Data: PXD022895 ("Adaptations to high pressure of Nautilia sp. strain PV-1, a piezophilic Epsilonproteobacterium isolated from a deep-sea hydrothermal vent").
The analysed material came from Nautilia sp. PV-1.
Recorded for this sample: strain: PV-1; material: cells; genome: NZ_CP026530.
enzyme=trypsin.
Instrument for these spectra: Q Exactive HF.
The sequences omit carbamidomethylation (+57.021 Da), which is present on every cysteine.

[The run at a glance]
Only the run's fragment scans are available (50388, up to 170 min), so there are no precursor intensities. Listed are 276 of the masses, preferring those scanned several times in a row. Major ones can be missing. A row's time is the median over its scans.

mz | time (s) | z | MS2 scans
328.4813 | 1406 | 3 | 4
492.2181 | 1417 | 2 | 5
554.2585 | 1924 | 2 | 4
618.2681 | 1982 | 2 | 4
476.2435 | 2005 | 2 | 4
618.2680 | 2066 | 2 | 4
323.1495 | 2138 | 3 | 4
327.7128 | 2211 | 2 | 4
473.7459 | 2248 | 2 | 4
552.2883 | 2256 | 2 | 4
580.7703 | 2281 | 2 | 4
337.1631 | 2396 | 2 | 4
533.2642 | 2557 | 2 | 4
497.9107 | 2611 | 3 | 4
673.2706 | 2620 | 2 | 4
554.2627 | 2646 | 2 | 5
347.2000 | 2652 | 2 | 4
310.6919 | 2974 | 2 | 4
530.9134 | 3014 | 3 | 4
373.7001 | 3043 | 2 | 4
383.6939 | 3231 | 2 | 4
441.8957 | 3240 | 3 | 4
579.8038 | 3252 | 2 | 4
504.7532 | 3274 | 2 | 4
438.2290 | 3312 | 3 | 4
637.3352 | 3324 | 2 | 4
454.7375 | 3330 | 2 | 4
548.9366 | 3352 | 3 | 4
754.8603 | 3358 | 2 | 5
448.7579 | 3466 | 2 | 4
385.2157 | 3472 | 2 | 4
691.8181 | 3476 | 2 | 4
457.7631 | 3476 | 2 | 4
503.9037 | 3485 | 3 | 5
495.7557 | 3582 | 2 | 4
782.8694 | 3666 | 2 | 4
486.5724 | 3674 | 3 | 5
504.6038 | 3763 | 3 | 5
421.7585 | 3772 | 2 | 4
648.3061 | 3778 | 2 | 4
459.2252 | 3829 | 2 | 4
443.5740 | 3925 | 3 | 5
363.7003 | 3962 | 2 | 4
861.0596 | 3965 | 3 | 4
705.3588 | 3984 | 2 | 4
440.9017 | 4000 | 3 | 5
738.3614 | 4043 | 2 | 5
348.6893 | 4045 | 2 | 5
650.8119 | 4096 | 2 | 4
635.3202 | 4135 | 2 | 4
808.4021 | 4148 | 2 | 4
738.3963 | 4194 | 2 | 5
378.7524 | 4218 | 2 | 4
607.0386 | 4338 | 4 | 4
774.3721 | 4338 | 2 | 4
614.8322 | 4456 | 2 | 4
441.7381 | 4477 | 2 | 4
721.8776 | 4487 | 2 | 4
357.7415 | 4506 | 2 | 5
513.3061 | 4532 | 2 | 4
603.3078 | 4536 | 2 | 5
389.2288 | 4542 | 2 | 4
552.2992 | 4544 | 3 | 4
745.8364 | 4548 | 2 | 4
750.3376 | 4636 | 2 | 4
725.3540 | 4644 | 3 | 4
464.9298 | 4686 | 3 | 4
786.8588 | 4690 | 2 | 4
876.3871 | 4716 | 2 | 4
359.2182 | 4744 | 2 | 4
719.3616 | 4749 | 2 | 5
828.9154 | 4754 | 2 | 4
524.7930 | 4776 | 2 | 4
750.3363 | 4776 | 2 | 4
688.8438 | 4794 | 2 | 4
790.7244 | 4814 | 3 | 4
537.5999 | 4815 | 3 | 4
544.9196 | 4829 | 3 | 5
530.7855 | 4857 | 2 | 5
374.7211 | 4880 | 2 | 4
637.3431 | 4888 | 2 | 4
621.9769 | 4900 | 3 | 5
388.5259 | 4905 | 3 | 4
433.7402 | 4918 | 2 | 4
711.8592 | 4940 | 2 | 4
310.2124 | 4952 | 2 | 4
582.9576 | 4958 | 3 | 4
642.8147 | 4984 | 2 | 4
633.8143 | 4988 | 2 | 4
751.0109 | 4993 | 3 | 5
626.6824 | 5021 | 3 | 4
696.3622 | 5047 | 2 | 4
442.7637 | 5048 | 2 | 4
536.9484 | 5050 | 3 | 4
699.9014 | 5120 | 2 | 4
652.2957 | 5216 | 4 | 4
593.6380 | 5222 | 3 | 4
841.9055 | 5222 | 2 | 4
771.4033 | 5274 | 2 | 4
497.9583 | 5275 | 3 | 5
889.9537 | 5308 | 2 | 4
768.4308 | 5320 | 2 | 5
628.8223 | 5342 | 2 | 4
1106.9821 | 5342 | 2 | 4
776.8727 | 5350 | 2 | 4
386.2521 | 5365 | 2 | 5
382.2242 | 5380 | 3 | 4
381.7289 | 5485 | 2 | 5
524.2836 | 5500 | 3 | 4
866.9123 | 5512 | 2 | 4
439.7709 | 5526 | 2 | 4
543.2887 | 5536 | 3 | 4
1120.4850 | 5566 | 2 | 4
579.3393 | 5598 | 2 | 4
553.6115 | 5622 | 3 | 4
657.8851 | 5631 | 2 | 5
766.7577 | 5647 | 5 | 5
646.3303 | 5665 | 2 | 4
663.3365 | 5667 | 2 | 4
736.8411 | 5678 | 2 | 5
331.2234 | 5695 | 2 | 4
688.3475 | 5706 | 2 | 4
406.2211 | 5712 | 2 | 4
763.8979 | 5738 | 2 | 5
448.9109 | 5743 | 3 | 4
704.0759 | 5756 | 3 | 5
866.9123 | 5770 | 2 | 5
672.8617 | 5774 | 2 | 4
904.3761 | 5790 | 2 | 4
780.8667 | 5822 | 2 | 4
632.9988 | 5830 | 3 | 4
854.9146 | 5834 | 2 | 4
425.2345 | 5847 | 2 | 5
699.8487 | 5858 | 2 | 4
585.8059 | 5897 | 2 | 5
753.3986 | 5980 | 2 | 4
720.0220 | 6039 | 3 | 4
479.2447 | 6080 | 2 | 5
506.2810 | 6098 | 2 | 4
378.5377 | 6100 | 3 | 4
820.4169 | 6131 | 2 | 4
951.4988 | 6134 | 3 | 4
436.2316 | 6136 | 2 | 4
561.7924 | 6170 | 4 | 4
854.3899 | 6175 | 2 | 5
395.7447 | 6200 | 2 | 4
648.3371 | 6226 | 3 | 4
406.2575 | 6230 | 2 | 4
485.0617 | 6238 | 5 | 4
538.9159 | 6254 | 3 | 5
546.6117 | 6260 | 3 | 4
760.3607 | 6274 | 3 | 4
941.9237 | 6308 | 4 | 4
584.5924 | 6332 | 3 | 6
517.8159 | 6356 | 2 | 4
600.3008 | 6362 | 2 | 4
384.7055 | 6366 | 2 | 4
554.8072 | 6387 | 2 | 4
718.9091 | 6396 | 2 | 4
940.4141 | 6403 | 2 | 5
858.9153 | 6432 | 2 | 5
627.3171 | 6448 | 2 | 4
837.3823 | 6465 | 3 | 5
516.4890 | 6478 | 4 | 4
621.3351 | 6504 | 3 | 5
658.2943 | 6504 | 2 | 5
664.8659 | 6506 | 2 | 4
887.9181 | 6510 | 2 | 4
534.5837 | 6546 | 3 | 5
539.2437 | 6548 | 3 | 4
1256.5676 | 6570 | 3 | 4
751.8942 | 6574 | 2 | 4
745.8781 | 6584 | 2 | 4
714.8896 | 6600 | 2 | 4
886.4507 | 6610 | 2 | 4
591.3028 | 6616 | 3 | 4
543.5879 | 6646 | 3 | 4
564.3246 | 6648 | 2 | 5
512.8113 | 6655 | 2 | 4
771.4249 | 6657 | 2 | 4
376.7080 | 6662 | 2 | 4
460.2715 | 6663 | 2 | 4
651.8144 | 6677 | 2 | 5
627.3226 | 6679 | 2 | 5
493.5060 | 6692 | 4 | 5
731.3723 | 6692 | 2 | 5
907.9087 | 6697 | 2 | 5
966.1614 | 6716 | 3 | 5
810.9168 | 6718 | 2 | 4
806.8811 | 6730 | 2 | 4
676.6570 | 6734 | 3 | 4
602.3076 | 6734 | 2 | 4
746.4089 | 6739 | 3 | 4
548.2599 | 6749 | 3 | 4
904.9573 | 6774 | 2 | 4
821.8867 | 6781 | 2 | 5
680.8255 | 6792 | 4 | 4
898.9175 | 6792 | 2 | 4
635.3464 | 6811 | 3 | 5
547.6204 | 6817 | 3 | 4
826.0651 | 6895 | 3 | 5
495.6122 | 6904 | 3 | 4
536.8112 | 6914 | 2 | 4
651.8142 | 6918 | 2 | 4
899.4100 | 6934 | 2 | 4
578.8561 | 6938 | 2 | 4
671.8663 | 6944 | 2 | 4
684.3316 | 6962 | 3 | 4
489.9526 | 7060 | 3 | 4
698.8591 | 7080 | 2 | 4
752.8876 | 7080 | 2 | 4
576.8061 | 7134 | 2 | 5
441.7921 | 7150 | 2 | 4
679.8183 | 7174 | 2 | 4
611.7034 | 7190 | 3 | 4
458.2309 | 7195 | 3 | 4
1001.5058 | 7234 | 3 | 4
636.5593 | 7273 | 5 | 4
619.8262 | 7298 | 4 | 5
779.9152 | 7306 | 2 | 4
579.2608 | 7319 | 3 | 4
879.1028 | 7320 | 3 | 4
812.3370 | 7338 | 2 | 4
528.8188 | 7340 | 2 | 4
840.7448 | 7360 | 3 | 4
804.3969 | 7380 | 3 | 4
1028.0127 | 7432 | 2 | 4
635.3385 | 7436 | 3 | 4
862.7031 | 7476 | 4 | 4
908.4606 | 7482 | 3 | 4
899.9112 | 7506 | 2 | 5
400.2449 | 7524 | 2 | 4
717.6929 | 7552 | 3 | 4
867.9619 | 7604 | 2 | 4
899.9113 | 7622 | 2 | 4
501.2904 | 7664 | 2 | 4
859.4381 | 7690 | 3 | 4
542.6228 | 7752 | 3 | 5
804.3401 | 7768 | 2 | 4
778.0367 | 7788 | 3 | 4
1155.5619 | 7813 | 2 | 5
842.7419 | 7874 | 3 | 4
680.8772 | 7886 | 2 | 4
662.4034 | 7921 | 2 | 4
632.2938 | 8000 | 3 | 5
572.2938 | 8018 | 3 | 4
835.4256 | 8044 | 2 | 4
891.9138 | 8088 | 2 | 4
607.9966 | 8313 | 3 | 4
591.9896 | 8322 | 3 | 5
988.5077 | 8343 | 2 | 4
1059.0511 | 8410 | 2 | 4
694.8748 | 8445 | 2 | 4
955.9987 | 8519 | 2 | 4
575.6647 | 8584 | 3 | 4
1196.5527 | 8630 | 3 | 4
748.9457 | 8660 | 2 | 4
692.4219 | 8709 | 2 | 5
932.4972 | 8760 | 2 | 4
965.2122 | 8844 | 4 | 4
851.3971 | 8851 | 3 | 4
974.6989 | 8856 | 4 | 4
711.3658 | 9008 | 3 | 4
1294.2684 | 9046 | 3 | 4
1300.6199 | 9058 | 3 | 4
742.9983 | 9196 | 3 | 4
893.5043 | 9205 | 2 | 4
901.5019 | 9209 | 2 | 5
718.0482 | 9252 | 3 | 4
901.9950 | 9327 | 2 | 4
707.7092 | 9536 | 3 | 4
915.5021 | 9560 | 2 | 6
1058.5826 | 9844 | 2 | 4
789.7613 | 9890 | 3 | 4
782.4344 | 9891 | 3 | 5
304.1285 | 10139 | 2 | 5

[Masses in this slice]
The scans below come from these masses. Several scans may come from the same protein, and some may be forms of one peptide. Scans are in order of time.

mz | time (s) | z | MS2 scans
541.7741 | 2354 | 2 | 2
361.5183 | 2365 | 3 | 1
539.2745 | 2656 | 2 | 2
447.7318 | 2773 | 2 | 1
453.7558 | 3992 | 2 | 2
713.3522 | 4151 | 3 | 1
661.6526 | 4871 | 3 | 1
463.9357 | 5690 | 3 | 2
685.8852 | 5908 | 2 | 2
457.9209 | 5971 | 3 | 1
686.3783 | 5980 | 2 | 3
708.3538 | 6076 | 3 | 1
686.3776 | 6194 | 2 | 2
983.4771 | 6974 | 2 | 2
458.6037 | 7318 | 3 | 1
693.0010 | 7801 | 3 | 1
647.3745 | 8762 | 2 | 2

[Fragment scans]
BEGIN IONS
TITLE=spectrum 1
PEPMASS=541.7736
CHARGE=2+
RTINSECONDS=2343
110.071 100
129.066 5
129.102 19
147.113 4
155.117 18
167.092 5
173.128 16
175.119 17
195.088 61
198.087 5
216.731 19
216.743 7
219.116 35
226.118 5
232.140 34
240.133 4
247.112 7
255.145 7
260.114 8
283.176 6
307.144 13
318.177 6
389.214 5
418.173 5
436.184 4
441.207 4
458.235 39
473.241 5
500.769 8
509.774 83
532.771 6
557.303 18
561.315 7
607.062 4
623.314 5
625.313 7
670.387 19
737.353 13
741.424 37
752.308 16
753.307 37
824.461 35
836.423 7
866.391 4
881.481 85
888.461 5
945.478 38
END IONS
Putative peptide: HGM[+15.9949]ALVPEGR
Match probability: 99%
Alternatives: -
Peaks accounted for: 110.07 is imm. H, 881.48 is y9-CH4SO, 509.77 is precursor-CH4SO²⁺, 195.09 is b2, 458.24 is y4, 945.48 is y9, 741.42 is y7, 824.46 is y8-CH4SO, 232.14 is y2, 670.39 is y6, 557.30 is y5, 175.12 is y1, 625.31 is b6, 561.32 is b6-CH4SO, 532.77 is precursor-H2O²⁺, 888.46 is y8, 167.09 is a2, 473.24 is y9²⁺, 441.21 is y4-NH3

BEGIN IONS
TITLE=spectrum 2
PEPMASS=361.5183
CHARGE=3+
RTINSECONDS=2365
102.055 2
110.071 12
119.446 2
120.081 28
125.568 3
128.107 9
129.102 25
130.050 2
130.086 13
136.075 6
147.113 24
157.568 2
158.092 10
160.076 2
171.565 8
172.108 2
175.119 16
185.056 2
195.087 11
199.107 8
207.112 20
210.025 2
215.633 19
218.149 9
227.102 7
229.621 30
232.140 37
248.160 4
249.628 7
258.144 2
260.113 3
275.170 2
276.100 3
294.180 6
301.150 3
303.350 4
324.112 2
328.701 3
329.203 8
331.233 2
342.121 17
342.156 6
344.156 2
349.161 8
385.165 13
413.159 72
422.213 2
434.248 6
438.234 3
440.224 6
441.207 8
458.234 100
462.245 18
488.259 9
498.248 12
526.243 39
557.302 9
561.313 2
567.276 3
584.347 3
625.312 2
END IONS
The same neutral mass as scan 1, in a different charge state and at about the same time. Shared peaks include scan 1's b2, b6, y1, y2, y4 and y5.
Putative peptide: HGM[+15.9949]ALVPEGR
Match probability: 99%
Alternatives: -
Peaks accounted for: 458.23 is y4, 413.16 is b4, 526.24 is b5, 232.14 is y2, 229.62 is y4²⁺, 462.25 is b5-CH4SO, 342.12 is b3, 175.12 is y1, 385.17 is a4, 110.07 is imm. H, 498.25 is a5, 195.09 is b2, 158.09 is y1-NH3, 557.30 is y5, 349.16 is b4-CH4SO, 441.21 is y4-NH3, 199.11 is int PE-CO, 171.57 is b3²⁺, 227.10 is int PE, 440.22 is y4-H2O, 276.10 is int GM[+15.9949]A, 324.11 is b3-H2O, 561.31 is b6-CH4SO, 625.31 is b6, 344.16 is y3-NH3, 102.06 is imm. E

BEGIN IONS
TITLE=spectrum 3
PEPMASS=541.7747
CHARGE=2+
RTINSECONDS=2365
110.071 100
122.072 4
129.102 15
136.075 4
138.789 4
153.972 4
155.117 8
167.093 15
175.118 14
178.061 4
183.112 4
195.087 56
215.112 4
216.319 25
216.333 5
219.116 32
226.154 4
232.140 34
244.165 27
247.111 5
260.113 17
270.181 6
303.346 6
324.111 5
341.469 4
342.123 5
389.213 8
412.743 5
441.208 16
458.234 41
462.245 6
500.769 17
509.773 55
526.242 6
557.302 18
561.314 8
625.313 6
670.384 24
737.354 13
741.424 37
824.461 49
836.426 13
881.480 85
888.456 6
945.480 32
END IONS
The same neutral mass as scan 2, at another charge and at about the same time. Recurring here: that scan's b2, b3, b5, b6, y1, y2, y4 and y5.
Putative peptide: HGM[+15.9949]ALVPEGR
Match probability: 99%
Alternatives: -
Peaks accounted for: 110.07 is imm. H, 881.48 is y9-CH4SO, 195.09 is b2, 509.77 is precursor-CH4SO²⁺, 824.46 is y8-CH4SO, 458.23 is y4, 741.42 is y7, 232.14 is y2, 945.48 is y9, 670.38 is y6, 557.30 is y5, 441.21 is y4-NH3, 167.09 is a2, 175.12 is y1, 561.31 is b6-CH4SO, 625.31 is b6, 462.25 is b5-CH4SO, 526.24 is b5, 888.46 is y8, 324.11 is b3-H2O, 342.12 is b3, 215.11 is y2-NH3

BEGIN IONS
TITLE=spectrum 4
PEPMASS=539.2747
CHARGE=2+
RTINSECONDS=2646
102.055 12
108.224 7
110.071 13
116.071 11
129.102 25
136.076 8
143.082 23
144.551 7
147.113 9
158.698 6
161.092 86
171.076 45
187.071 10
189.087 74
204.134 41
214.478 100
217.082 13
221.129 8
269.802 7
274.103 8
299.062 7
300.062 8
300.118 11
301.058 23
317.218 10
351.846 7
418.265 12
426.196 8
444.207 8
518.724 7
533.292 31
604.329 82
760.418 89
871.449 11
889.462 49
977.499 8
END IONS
Putative peptide: TSEGVADTIGK
Match probability: 99%
Alternatives: -
Peaks accounted for: 760.42 is y8, 161.09 is a2, 604.33 is y6, 189.09 is b2, 889.46 is y9, 171.08 is b2-H2O, 204.13 is y2, 533.29 is y5, 129.10 is y1-H2O, 217.08 is int SE, 418.27 is y4, 102.06 is imm. E, 300.12 is b3-H2O, 871.45 is y9-H2O, 187.07 is int EG, 317.22 is y3, 147.11 is y1, 274.10 is int SEG

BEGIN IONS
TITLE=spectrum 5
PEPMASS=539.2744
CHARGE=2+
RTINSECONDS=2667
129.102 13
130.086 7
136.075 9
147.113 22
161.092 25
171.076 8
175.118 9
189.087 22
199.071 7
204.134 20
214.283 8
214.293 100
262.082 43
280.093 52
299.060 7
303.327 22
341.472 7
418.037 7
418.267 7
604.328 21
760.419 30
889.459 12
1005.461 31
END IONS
Same precursor as scan 4 and at about the same time. The peaks in common include that scan's b2, y1, y2, y4, y6, y8 and y9.
Putative peptide: TSEGVADTIGK
Match probability: 99%
Alternatives: -
Peaks accounted for: 760.42 is y8, 161.09 is a2, 147.11 is y1, 189.09 is b2, 604.33 is y6, 204.13 is y2, 129.10 is y1-H2O, 889.46 is y9, 171.08 is b2-H2O, 418.27 is y4, 130.09 is y1-NH3

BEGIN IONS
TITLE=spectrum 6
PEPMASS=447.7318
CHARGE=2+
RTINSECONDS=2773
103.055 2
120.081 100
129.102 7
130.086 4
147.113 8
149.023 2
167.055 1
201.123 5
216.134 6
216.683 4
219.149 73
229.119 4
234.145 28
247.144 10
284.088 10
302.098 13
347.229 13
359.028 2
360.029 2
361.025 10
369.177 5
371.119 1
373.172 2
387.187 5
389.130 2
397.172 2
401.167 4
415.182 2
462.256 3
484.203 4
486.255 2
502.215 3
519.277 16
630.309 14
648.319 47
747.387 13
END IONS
Putative peptide: FVEGDISK
Match probability: 99%
Alternatives: -
Peaks accounted for: 120.08 is imm. F, 219.15 is a2, 648.32 is y6, 234.15 is y2, 519.28 is y5, 630.31 is y6-H2O, 747.39 is y7, 302.10 is int EGD, 347.23 is y3, 284.09 is int EGD-H2O, 247.14 is b2, 147.11 is y1, 129.10 is y1-H2O, 216.13 is y2-H2O, 201.12 is int IS, 401.17 is int VEGD, 130.09 is y1-NH3, 229.12 is int VE, 462.26 is y4, 415.18 is int EGDI, 373.17 is int GDIS

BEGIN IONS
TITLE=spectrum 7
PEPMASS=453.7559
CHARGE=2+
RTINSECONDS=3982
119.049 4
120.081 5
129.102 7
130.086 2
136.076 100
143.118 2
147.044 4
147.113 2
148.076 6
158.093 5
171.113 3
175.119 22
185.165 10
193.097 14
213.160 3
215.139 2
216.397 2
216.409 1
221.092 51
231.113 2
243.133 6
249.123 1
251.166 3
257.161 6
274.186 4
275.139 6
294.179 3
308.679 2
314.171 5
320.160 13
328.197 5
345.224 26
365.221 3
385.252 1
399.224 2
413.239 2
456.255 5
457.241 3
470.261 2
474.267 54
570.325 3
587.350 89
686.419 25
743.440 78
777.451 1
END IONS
Putative peptide: YGVIEAVR
Match probability: 99%
Alternatives: -
Peaks accounted for: 136.08 is imm. Y, 587.35 is y5, 743.44 is y7, 474.27 is y4, 221.09 is b2, 345.22 is y3, 686.42 is y6, 175.12 is y1, 193.10 is a2, 320.16 is b3, 185.17 is int VI-CO, 257.16 is y2-NH3, 243.13 is int IE, 456.26 is y4-H2O, 158.09 is y1-NH3, 314.17 is int IEA, 328.20 is y3-NH3, 274.19 is y2, 213.16 is int VI, 570.33 is y5-NH3, 171.11 is int AV, 294.18 is y5²⁺, 457.24 is y4-NH3, 215.14 is int IE-CO, 413.24 is int VIEA, 399.22 is int GVIE, 143.12 is int AV-CO

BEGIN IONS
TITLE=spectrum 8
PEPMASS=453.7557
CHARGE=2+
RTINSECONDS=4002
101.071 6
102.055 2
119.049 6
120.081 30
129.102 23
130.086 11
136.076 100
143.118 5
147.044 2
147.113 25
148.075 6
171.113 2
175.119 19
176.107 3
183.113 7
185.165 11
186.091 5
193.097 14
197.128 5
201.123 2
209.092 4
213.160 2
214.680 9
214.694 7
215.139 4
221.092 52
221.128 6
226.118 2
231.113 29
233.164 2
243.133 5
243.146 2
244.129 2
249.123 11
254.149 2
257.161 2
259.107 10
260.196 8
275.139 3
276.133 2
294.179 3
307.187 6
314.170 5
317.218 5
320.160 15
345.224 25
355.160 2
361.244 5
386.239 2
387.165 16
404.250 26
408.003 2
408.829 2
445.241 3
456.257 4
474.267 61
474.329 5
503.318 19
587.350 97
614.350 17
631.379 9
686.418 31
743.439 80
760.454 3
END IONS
Same precursor as scan 7 and at about the same time. Shared peaks include scan 7's b3, y1, y3, y4, y5, y5²⁺, y6 and y7.
Putative peptide: YGVIEAVR
Match probability: 99%
Alternatives: -
Peaks accounted for: 136.08 is imm. Y, 587.35 is y5, 743.44 is y7, 474.27 is y4, 221.09 is b2, 686.42 is y6, 345.22 is y3, 175.12 is y1, 320.16 is b3, 193.10 is a2, 185.17 is int VI-CO, 314.17 is int IEA, 243.13 is int IE, 143.12 is int AV-CO, 215.14 is int IE-CO, 456.26 is y4-H2O, 445.24 is precursor-NH3²⁺, 294.18 is y5²⁺, 102.06 is imm. E, 171.11 is int AV, 213.16 is int VI, 257.16 is y2-NH3

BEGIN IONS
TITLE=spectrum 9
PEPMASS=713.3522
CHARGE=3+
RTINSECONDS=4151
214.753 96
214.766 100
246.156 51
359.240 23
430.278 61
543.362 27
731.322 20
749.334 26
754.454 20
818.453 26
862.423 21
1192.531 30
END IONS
Putative peptide: RNNYGGSLSGGEQQM[+15.9949]LAIAR
Match probability: 90%
Alternatives: -
Peaks accounted for: 430.28 is y4, 246.16 is y2, 1192.53 is b12, 543.36 is y5, 749.33 is b7, 818.45 is y7, 359.24 is y3, 862.42 is b8, 731.32 is b7-H2O, 754.45 is y7-CH4SO

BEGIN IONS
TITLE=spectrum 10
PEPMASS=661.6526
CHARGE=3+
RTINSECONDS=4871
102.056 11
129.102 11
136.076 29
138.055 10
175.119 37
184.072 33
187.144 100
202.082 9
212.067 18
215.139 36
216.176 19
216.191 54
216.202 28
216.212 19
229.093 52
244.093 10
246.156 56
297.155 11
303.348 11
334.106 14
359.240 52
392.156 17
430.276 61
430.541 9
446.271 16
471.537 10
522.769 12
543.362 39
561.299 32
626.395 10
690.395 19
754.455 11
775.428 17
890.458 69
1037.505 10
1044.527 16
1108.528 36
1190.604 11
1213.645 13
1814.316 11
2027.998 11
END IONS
Putative peptide: NNYGGSLSGGEQQM[+15.9949]LAIAR isolated at M+1
Match probability: 90%
Alternatives: -
Peaks accounted for: 430.28 is y4, 246.16 is y2, 359.24 is y3, 229.09 is b2, 543.36 is y5, 175.12 is y1, 184.07 is int GGS-H2O, 136.08 is imm. Y, 690.40 is y6, 212.07 is b2-NH3, 392.16 is b3, 102.06 is imm. E, 754.46 is y7-CH4SO, 244.09 is int GGE, 626.40 is y6-CH4SO, 202.08 is int GGS

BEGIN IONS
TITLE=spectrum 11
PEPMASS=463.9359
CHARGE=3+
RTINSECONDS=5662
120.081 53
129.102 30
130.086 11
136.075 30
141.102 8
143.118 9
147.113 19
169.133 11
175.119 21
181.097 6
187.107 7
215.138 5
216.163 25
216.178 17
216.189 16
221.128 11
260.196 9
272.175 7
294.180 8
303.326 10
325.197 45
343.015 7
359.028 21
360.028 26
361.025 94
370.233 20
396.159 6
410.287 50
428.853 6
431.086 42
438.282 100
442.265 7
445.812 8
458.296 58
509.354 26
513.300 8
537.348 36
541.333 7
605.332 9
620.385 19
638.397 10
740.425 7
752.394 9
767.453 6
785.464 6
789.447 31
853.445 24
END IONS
Putative peptide: RPAIVTFM[+15.9949]PTIK
Match probability: 99%
Alternatives: -
Peaks accounted for: 438.28 is b4, 458.30 is y4, 120.08 is imm. F, 410.29 is a4, 325.20 is b3, 537.35 is b5, 789.45 is y7-CH4SO, 129.10 is y1-H2O, 509.35 is a5, 853.45 is y7, 147.11 is y1, 620.39 is b6-H2O, 130.09 is y1-NH3, 638.40 is b6, 752.39 is y6, 605.33 is y5, 260.20 is y2, 541.33 is y5-CH4SO, 785.46 is b7, 396.16 is int TFM[+15.9949], 767.45 is b7-H2O, 215.14 is int TI

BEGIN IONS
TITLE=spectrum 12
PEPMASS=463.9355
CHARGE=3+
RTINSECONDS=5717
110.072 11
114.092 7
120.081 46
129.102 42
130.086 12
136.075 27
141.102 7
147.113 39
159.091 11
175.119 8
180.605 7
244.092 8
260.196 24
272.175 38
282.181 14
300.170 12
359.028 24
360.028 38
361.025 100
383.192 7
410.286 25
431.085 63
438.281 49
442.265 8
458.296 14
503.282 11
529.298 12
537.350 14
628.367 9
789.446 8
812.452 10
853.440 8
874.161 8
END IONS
Same precursor as scan 11. Recurring here: that scan's b4, b5, y1, y2, y4 and y7.
Putative peptide: RPAIVTFM[+15.9949]PTIK
Match probability: 90%
Alternatives: -
Peaks accounted for: 438.28 is b4, 120.08 is imm. F, 129.10 is y1-H2O, 147.11 is y1, 410.29 is a4, 260.20 is y2, 458.30 is y4, 537.35 is b5, 282.18 is int PAI, 130.09 is y1-NH3, 853.44 is y7, 789.45 is y7-CH4SO

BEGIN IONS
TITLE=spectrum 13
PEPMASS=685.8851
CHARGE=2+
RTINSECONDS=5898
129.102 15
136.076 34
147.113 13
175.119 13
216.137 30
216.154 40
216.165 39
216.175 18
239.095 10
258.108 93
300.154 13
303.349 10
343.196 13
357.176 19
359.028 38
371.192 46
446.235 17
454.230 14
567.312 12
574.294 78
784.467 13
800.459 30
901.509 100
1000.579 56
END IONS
Putative peptide: AGEIVTIIGANGAGK
Match probability: 99%
Alternatives: -
Peaks accounted for: 901.51 is y10, 258.11 is b3, 574.29 is y7, 1000.58 is y11, 371.19 is b4, 800.46 is y9, 446.24 is y5, 129.10 is y1-H2O, 343.20 is a4, 147.11 is y1, 300.15 is int GEI

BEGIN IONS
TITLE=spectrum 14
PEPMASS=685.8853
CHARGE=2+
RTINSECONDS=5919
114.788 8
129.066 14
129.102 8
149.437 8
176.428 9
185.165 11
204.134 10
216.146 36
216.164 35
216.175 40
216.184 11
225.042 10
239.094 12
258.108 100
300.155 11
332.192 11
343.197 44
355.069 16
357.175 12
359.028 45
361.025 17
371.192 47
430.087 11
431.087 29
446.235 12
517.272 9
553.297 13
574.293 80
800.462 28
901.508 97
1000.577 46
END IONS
Same precursor as scan 13 and at about the same time. Recurring here: scan 13's b3, b4, y5, y7, y9, y10 and y11.
Putative peptide: AGEIVTIIGANGAGK
Match probability: 99%
Alternatives: -
Peaks accounted for: 258.11 is b3, 901.51 is y10, 574.29 is y7, 371.19 is b4, 1000.58 is y11, 343.20 is a4, 800.46 is y9, 129.07 is b2, 553.30 is b6-H2O, 446.24 is y5, 332.19 is y4, 300.16 is int GEI, 204.13 is y2, 517.27 is y6, 129.10 is y1-H2O

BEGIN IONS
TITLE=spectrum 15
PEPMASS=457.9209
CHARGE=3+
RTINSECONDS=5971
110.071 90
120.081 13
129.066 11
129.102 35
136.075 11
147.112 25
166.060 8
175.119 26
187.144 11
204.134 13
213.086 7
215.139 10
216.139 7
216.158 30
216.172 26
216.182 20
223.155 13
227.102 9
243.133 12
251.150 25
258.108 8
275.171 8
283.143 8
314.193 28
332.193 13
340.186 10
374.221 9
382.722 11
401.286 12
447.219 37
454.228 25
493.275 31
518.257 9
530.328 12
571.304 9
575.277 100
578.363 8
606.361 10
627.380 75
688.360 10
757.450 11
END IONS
Against scan 14, this peptide measures about 0.98 Da heavier. Recurring here: scan 14's b2, b3, y2 and y4. Moved by the same mass: that scan's y5 to 447.22, y6 to 518.26, y7 to 575.28.
Putative peptide: AGEIVTIIGAN[+0.9840]GAGK
Match probability: 98%
Alternatives: -
Peaks accounted for: 575.28 is y7, 447.22 is y5, 129.10 is y1-H2O, 147.11 is y1, 332.19 is y4, 204.13 is y2, 129.07 is b2, 688.36 is y8, 518.26 is y6, 571.30 is b6, 258.11 is b3, 275.17 is y3

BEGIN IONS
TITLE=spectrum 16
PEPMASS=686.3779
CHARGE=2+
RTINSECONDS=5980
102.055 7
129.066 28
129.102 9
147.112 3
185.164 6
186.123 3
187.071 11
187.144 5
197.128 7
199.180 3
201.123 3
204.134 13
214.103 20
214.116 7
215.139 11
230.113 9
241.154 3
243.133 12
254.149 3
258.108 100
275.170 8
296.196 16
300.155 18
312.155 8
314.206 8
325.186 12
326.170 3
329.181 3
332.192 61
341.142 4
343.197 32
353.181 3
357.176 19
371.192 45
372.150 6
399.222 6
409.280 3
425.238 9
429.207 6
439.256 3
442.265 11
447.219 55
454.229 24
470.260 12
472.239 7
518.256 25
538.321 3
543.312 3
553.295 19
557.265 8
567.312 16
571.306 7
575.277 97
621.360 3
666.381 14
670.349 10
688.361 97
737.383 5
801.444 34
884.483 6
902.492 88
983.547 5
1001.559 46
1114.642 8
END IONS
The same neutral mass as scan 15, in a different charge state and at about the same time. Recurring here: that scan's y1, y2, y3, y4, y5, y6, y7 and y8.
Putative peptide: AGEIVTIIGAN[+0.9840]GAGK
Match probability: 99%
Alternatives: -
Peaks accounted for: 258.11 is b3, 688.36 is y8, 575.28 is y7, 902.49 is y10, 332.19 is y4, 447.22 is y5, 1001.56 is y11, 371.19 is b4, 801.44 is y9, 343.20 is a4, 129.07 is b2, 518.26 is y6, 553.30 is b6-H2O, 357.18 is int IGAN[+0.9840], 300.16 is int GEI, 296.20 is int IVT-H2O, 666.38 is b7-H2O, 204.13 is y2, 243.13 is int EI, 470.26 is b5, 442.27 is a5, 215.14 is int TI, 187.07 is int GE, 230.11 is a3, 129.10 is y1-H2O, 1114.64 is y12, 275.17 is y3, 314.21 is int IVT, 102.06 is imm. E, 571.31 is b6, 197.13 is int TI-H2O, 399.22 is int GEIV, 884.48 is y10-H2O, 187.14 is int TI-CO, 983.55 is y11-H2O, 543.31 is a6, 186.12 is y2-H2O, 147.11 is y1, 201.12 is int VT, 353.18 is b4-H2O

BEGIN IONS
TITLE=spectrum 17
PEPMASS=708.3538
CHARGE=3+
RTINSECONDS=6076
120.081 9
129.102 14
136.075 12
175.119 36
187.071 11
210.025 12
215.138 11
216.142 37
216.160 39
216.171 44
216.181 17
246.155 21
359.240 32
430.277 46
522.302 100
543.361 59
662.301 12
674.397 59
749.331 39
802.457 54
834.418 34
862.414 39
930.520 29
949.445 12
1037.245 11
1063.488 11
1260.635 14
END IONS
Putative peptide: RNNYGGSLSGGEQQMLAIAR isolated at M+1
Match probability: 99%
Alternatives: -
Peaks accounted for: 543.36 is y5, 674.40 is y6, 802.46 is y7, 430.28 is y4, 862.41 is b8, 749.33 is b7, 175.12 is y1, 834.42 is a8, 359.24 is y3, 930.52 is y8, 246.16 is y2, 1260.64 is y12, 136.08 is imm. Y, 662.30 is b6, 949.45 is b9, 187.07 is int GE, 1063.49 is b11

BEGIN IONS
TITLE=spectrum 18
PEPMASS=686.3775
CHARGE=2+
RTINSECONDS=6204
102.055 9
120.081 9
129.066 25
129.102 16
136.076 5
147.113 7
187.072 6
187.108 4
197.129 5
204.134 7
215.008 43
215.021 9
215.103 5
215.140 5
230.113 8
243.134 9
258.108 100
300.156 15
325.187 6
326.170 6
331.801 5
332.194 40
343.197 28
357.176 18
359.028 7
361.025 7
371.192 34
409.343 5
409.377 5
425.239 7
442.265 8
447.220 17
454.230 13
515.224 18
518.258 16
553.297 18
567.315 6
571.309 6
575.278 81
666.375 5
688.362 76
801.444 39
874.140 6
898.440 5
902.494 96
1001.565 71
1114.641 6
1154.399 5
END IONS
The same neutral mass as scan 15, in a different charge state, but 4 min later. Shared peaks include that scan's b6, y1, y2, y4, y5, y6, y7 and y8.
Putative peptide: AGEIVTIIGAN[+0.9840]GAGK
Match probability: 99%
Alternatives: -
Peaks accounted for: 258.11 is b3, 902.49 is y10, 575.28 is y7, 688.36 is y8, 1001.57 is y11, 332.19 is y4, 801.44 is y9, 371.19 is b4, 343.20 is a4, 129.07 is b2, 357.18 is int IGAN[+0.9840], 553.30 is b6-H2O, 447.22 is y5, 518.26 is y6, 129.10 is y1-H2O, 300.16 is int GEI, 102.06 is imm. E, 243.13 is int EI, 230.11 is a3, 204.13 is y2, 147.11 is y1, 187.07 is int GE, 571.31 is b6, 1114.64 is y12, 197.13 is int TI-H2O, 215.14 is int TI, 187.11 is y2-NH3

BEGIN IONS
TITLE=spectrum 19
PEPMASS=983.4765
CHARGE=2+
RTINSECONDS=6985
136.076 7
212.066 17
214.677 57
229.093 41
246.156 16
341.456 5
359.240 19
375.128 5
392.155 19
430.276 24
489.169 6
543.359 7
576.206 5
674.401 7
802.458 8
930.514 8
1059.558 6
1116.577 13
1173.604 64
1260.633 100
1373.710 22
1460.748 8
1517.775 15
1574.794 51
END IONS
Against scan 9, the neutral mass is about 172.10 Da lighter. Recurring here: that scan's y2, y3, y4 and y5.
Putative peptide: NNYGGSLSGGEQQMLAIAR
Match probability: 99%
Alternatives: -
Peaks accounted for: 1260.63 is y12, 1173.60 is y11, 1574.79 is y16, 229.09 is b2, 430.28 is y4, 1373.71 is y13, 392.16 is b3, 359.24 is y3, 212.07 is b2-NH3, 246.16 is y2, 1517.78 is y15, 1116.58 is y10, 802.46 is y7, 1460.75 is y14, 930.51 is y8, 674.40 is y6, 543.36 is y5, 136.08 is imm. Y, 1059.56 is y9, 489.17 is b5-NH3, 375.13 is b3-NH3, 576.21 is b6-NH3

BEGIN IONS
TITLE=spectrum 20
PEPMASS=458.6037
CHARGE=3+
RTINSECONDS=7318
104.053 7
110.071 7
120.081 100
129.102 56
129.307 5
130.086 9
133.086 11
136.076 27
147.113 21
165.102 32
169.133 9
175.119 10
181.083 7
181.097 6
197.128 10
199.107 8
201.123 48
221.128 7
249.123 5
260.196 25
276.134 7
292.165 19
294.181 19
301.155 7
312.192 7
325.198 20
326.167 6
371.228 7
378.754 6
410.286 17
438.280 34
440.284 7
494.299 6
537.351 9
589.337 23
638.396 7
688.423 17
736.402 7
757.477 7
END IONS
Relative to scan 12, the neutral mass is about 16.00 Da lighter. The peaks in common include that scan's b4, b5, y1 and y2.
Putative peptide: RPAIVTFMPTIK
Match probability: 99%
Alternatives: -
Peaks accounted for: 120.08 is imm. F, 129.10 is y1-H2O, 201.12 is int VT, 438.28 is b4, 260.20 is y2, 589.34 is y5, 147.11 is y1, 325.20 is b3, 294.18 is int PTI-H2O, 410.29 is a4, 130.09 is y1-NH3, 537.35 is b5, 199.11 is int PT, 312.19 is int PTI, 736.40 is y6, 221.13 is int TF-CO, 638.40 is b6, 104.05 is imm. M, 440.28 is y4-H2O, 181.10 is int PT-H2O, 249.12 is int TF

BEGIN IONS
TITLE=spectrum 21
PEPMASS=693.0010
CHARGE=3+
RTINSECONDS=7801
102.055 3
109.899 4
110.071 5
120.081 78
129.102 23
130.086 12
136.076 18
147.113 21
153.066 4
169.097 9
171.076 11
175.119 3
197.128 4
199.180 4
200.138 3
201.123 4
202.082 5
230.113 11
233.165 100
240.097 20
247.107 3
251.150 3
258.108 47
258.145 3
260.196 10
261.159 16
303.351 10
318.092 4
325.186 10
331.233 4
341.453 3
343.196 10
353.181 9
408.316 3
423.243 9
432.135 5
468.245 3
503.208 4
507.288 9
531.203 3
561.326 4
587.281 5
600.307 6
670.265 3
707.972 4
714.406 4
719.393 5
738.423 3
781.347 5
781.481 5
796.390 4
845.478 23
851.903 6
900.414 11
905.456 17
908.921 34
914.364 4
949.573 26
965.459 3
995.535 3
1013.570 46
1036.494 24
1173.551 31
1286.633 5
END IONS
Putative peptide: FINSDDVIGMHESATEALK
Match probability: 99%
Alternatives: -
Peaks accounted for: 233.17 is a2, 120.08 is imm. F, 908.92 is y17²⁺, 1173.55 is y11, 129.10 is y1-H2O, 147.11 is y1, 261.16 is b2, 130.09 is y1-NH3, 260.20 is y2, 851.90 is y16²⁺, 432.14 is int NSDD, 1286.63 is y12, 587.28 is y11²⁺, 110.07 is imm. H, 719.39 is y7, 202.08 is int NS, 331.23 is y3, 561.33 is y5, 318.09 is int SDD, 965.46 is y18²⁺, 102.06 is imm. E

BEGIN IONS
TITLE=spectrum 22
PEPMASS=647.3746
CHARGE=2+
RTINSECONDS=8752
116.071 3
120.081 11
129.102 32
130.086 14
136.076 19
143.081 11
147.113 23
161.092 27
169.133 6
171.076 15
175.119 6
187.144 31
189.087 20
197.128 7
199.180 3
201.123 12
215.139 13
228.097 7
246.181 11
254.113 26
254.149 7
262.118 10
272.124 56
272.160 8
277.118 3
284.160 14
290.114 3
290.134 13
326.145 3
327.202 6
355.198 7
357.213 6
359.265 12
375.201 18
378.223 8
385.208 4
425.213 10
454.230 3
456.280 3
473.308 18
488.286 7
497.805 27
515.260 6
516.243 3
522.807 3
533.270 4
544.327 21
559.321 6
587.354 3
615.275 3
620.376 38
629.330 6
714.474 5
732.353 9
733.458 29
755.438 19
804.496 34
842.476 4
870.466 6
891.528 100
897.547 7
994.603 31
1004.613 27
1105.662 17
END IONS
Putative peptide: TSTLSAIFNLVK
Match probability: 99%
Alternatives: -
Peaks accounted for: 891.53 is y8, 272.12 is b3-H2O, 620.38 is y5, 804.50 is y7, 129.10 is y1-H2O, 187.14 is int TL-CO, 733.46 is y6, 161.09 is a2, 1004.61 is y9, 147.11 is y1, 544.33 is y10-H2O²⁺, 189.09 is b2, 473.31 is y4, 375.20 is int IFN, 1105.66 is y10, 171.08 is b2-H2O, 130.09 is y1-NH3, 290.13 is b3, 215.14 is int TL, 201.12 is int LS, 359.27 is y3, 120.08 is imm. F, 246.18 is y2, 262.12 is int FN, 272.16 is int LSA, 488.29 is int IFNL, 254.15 is int LSA-H2O, 197.13 is int TL-H2O, 327.20 is int NLV, 385.21 is b4-H2O, 456.28 is y4-NH3

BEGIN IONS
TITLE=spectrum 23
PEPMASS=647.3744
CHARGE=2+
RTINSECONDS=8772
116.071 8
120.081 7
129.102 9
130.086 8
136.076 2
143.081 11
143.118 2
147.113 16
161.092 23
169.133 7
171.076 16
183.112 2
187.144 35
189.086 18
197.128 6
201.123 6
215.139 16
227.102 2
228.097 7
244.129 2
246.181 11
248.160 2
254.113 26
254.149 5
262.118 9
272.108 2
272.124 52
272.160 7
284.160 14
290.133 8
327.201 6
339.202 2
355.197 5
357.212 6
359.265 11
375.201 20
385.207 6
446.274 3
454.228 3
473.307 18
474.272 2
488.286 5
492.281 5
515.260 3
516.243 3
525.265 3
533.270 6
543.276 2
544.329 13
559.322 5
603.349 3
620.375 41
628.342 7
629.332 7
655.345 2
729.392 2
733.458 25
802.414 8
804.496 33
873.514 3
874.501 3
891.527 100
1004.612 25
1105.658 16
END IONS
Same precursor as scan 22 and at about the same time. Shared peaks include scan 22's y3, y4, y5, y6, y7, y8, y9 and y10.
Putative peptide: TSTLSAIFNLVK
Match probability: 99%
Alternatives: -
Peaks accounted for: 891.53 is y8, 272.12 is b3-H2O, 620.38 is y5, 187.14 is int TL-CO, 804.50 is y7, 733.46 is y6, 1004.61 is y9, 161.09 is a2, 375.20 is int IFN, 473.31 is y4, 189.09 is b2, 171.08 is b2-H2O, 1105.66 is y10, 147.11 is y1, 215.14 is int TL, 544.33 is y10-H2O²⁺, 359.27 is y3, 246.18 is y2, 262.12 is int FN, 129.10 is y1-H2O, 290.13 is b3, 130.09 is y1-NH3, 272.16 is int LSA, 120.08 is imm. F, 197.13 is int TL-H2O, 327.20 is int NLV, 385.21 is b4-H2O, 201.12 is int LS, 488.29 is int IFNL, 254.15 is int LSA-H2O, 873.51 is y8-H2O, 603.35 is y5-NH3, 874.50 is y8-NH3, 474.27 is int FNLV, 183.11 is int LS-H2O, 543.28 is b6-H2O

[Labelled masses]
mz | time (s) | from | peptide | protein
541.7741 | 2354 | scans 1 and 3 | HGM[+15.9949]ALVPEGR | High affinity branched-chain amino acid ABC transporter, ATP-binding protein (B9L7M6)
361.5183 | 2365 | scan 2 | HGM[+15.9949]ALVPEGR | High affinity branched-chain amino acid ABC transporter, ATP-binding protein (B9L7M6)
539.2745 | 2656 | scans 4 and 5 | TSEGVADTIGK | plsX
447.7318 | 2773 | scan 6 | FVEGDISK | High affinity branched-chain amino acid ABC transporter, ATP-binding protein (B9L7M6)
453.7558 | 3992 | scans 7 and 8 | YGVIEAVR | High affinity branched-chain amino acid ABC transporter, ATP-binding protein (B9L7M6)
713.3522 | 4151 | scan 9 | RNNYGGSLSGGEQQM[+15.9949]LAIAR | High affinity branched-chain amino acid ABC transporter, ATP-binding protein (B9L7M6)
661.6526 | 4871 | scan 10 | NNYGGSLSGGEQQM[+15.9949]LAIAR isolated at M+1 | High affinity branched-chain amino acid ABC transporter, ATP-binding protein (B9L7M6)
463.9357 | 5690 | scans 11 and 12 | RPAIVTFM[+15.9949]PTIK | plsX
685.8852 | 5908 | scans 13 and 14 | AGEIVTIIGANGAGK | High affinity branched-chain amino acid ABC transporter, ATP-binding protein (B9L7M6)
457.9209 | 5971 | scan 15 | AGEIVTIIGAN[+0.9840]GAGK | High affinity branched-chain amino acid ABC transporter, ATP-binding protein (B9L7M6)
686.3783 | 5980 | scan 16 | AGEIVTIIGAN[+0.9840]GAGK | High affinity branched-chain amino acid ABC transporter, ATP-binding protein (B9L7M6)
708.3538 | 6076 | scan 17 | RNNYGGSLSGGEQQMLAIAR isolated at M+1 | High affinity branched-chain amino acid ABC transporter, ATP-binding protein (B9L7M6)
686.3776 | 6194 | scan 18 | AGEIVTIIGAN[+0.9840]GAGK | High affinity branched-chain amino acid ABC transporter, ATP-binding protein (B9L7M6)
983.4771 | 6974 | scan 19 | NNYGGSLSGGEQQMLAIAR | High affinity branched-chain amino acid ABC transporter, ATP-binding protein (B9L7M6)
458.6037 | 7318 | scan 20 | RPAIVTFMPTIK | plsX
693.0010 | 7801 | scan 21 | FINSDDVIGMHESATEALK | plsX
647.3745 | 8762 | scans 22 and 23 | TSTLSAIFNLVK | High affinity branched-chain amino acid ABC transporter, ATP-binding protein (B9L7M6)

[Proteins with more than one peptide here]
- Scans 1, 2, 3, 6, 7, 8, 9, 10, 13, 14, 15, 16, 17, 18, 19, 22 and 23: 7 peptides of High affinity branched-chain amino acid ABC transporter, ATP-binding protein (NAMH_0211, B9L7M6, Nautilia profundicola). These scans cover residues 11-18, 26-52, 59-66, 75-84 and 125-144 of its 232 residues.
- Scans 4, 5, 11, 12, 20 and 21: 3 peptides of Phosphate acyltransferase (plsX, B9L888, Nautilia profundicola). These scans cover residues 55-73, 119-130 and 231-241 of its 246 residues.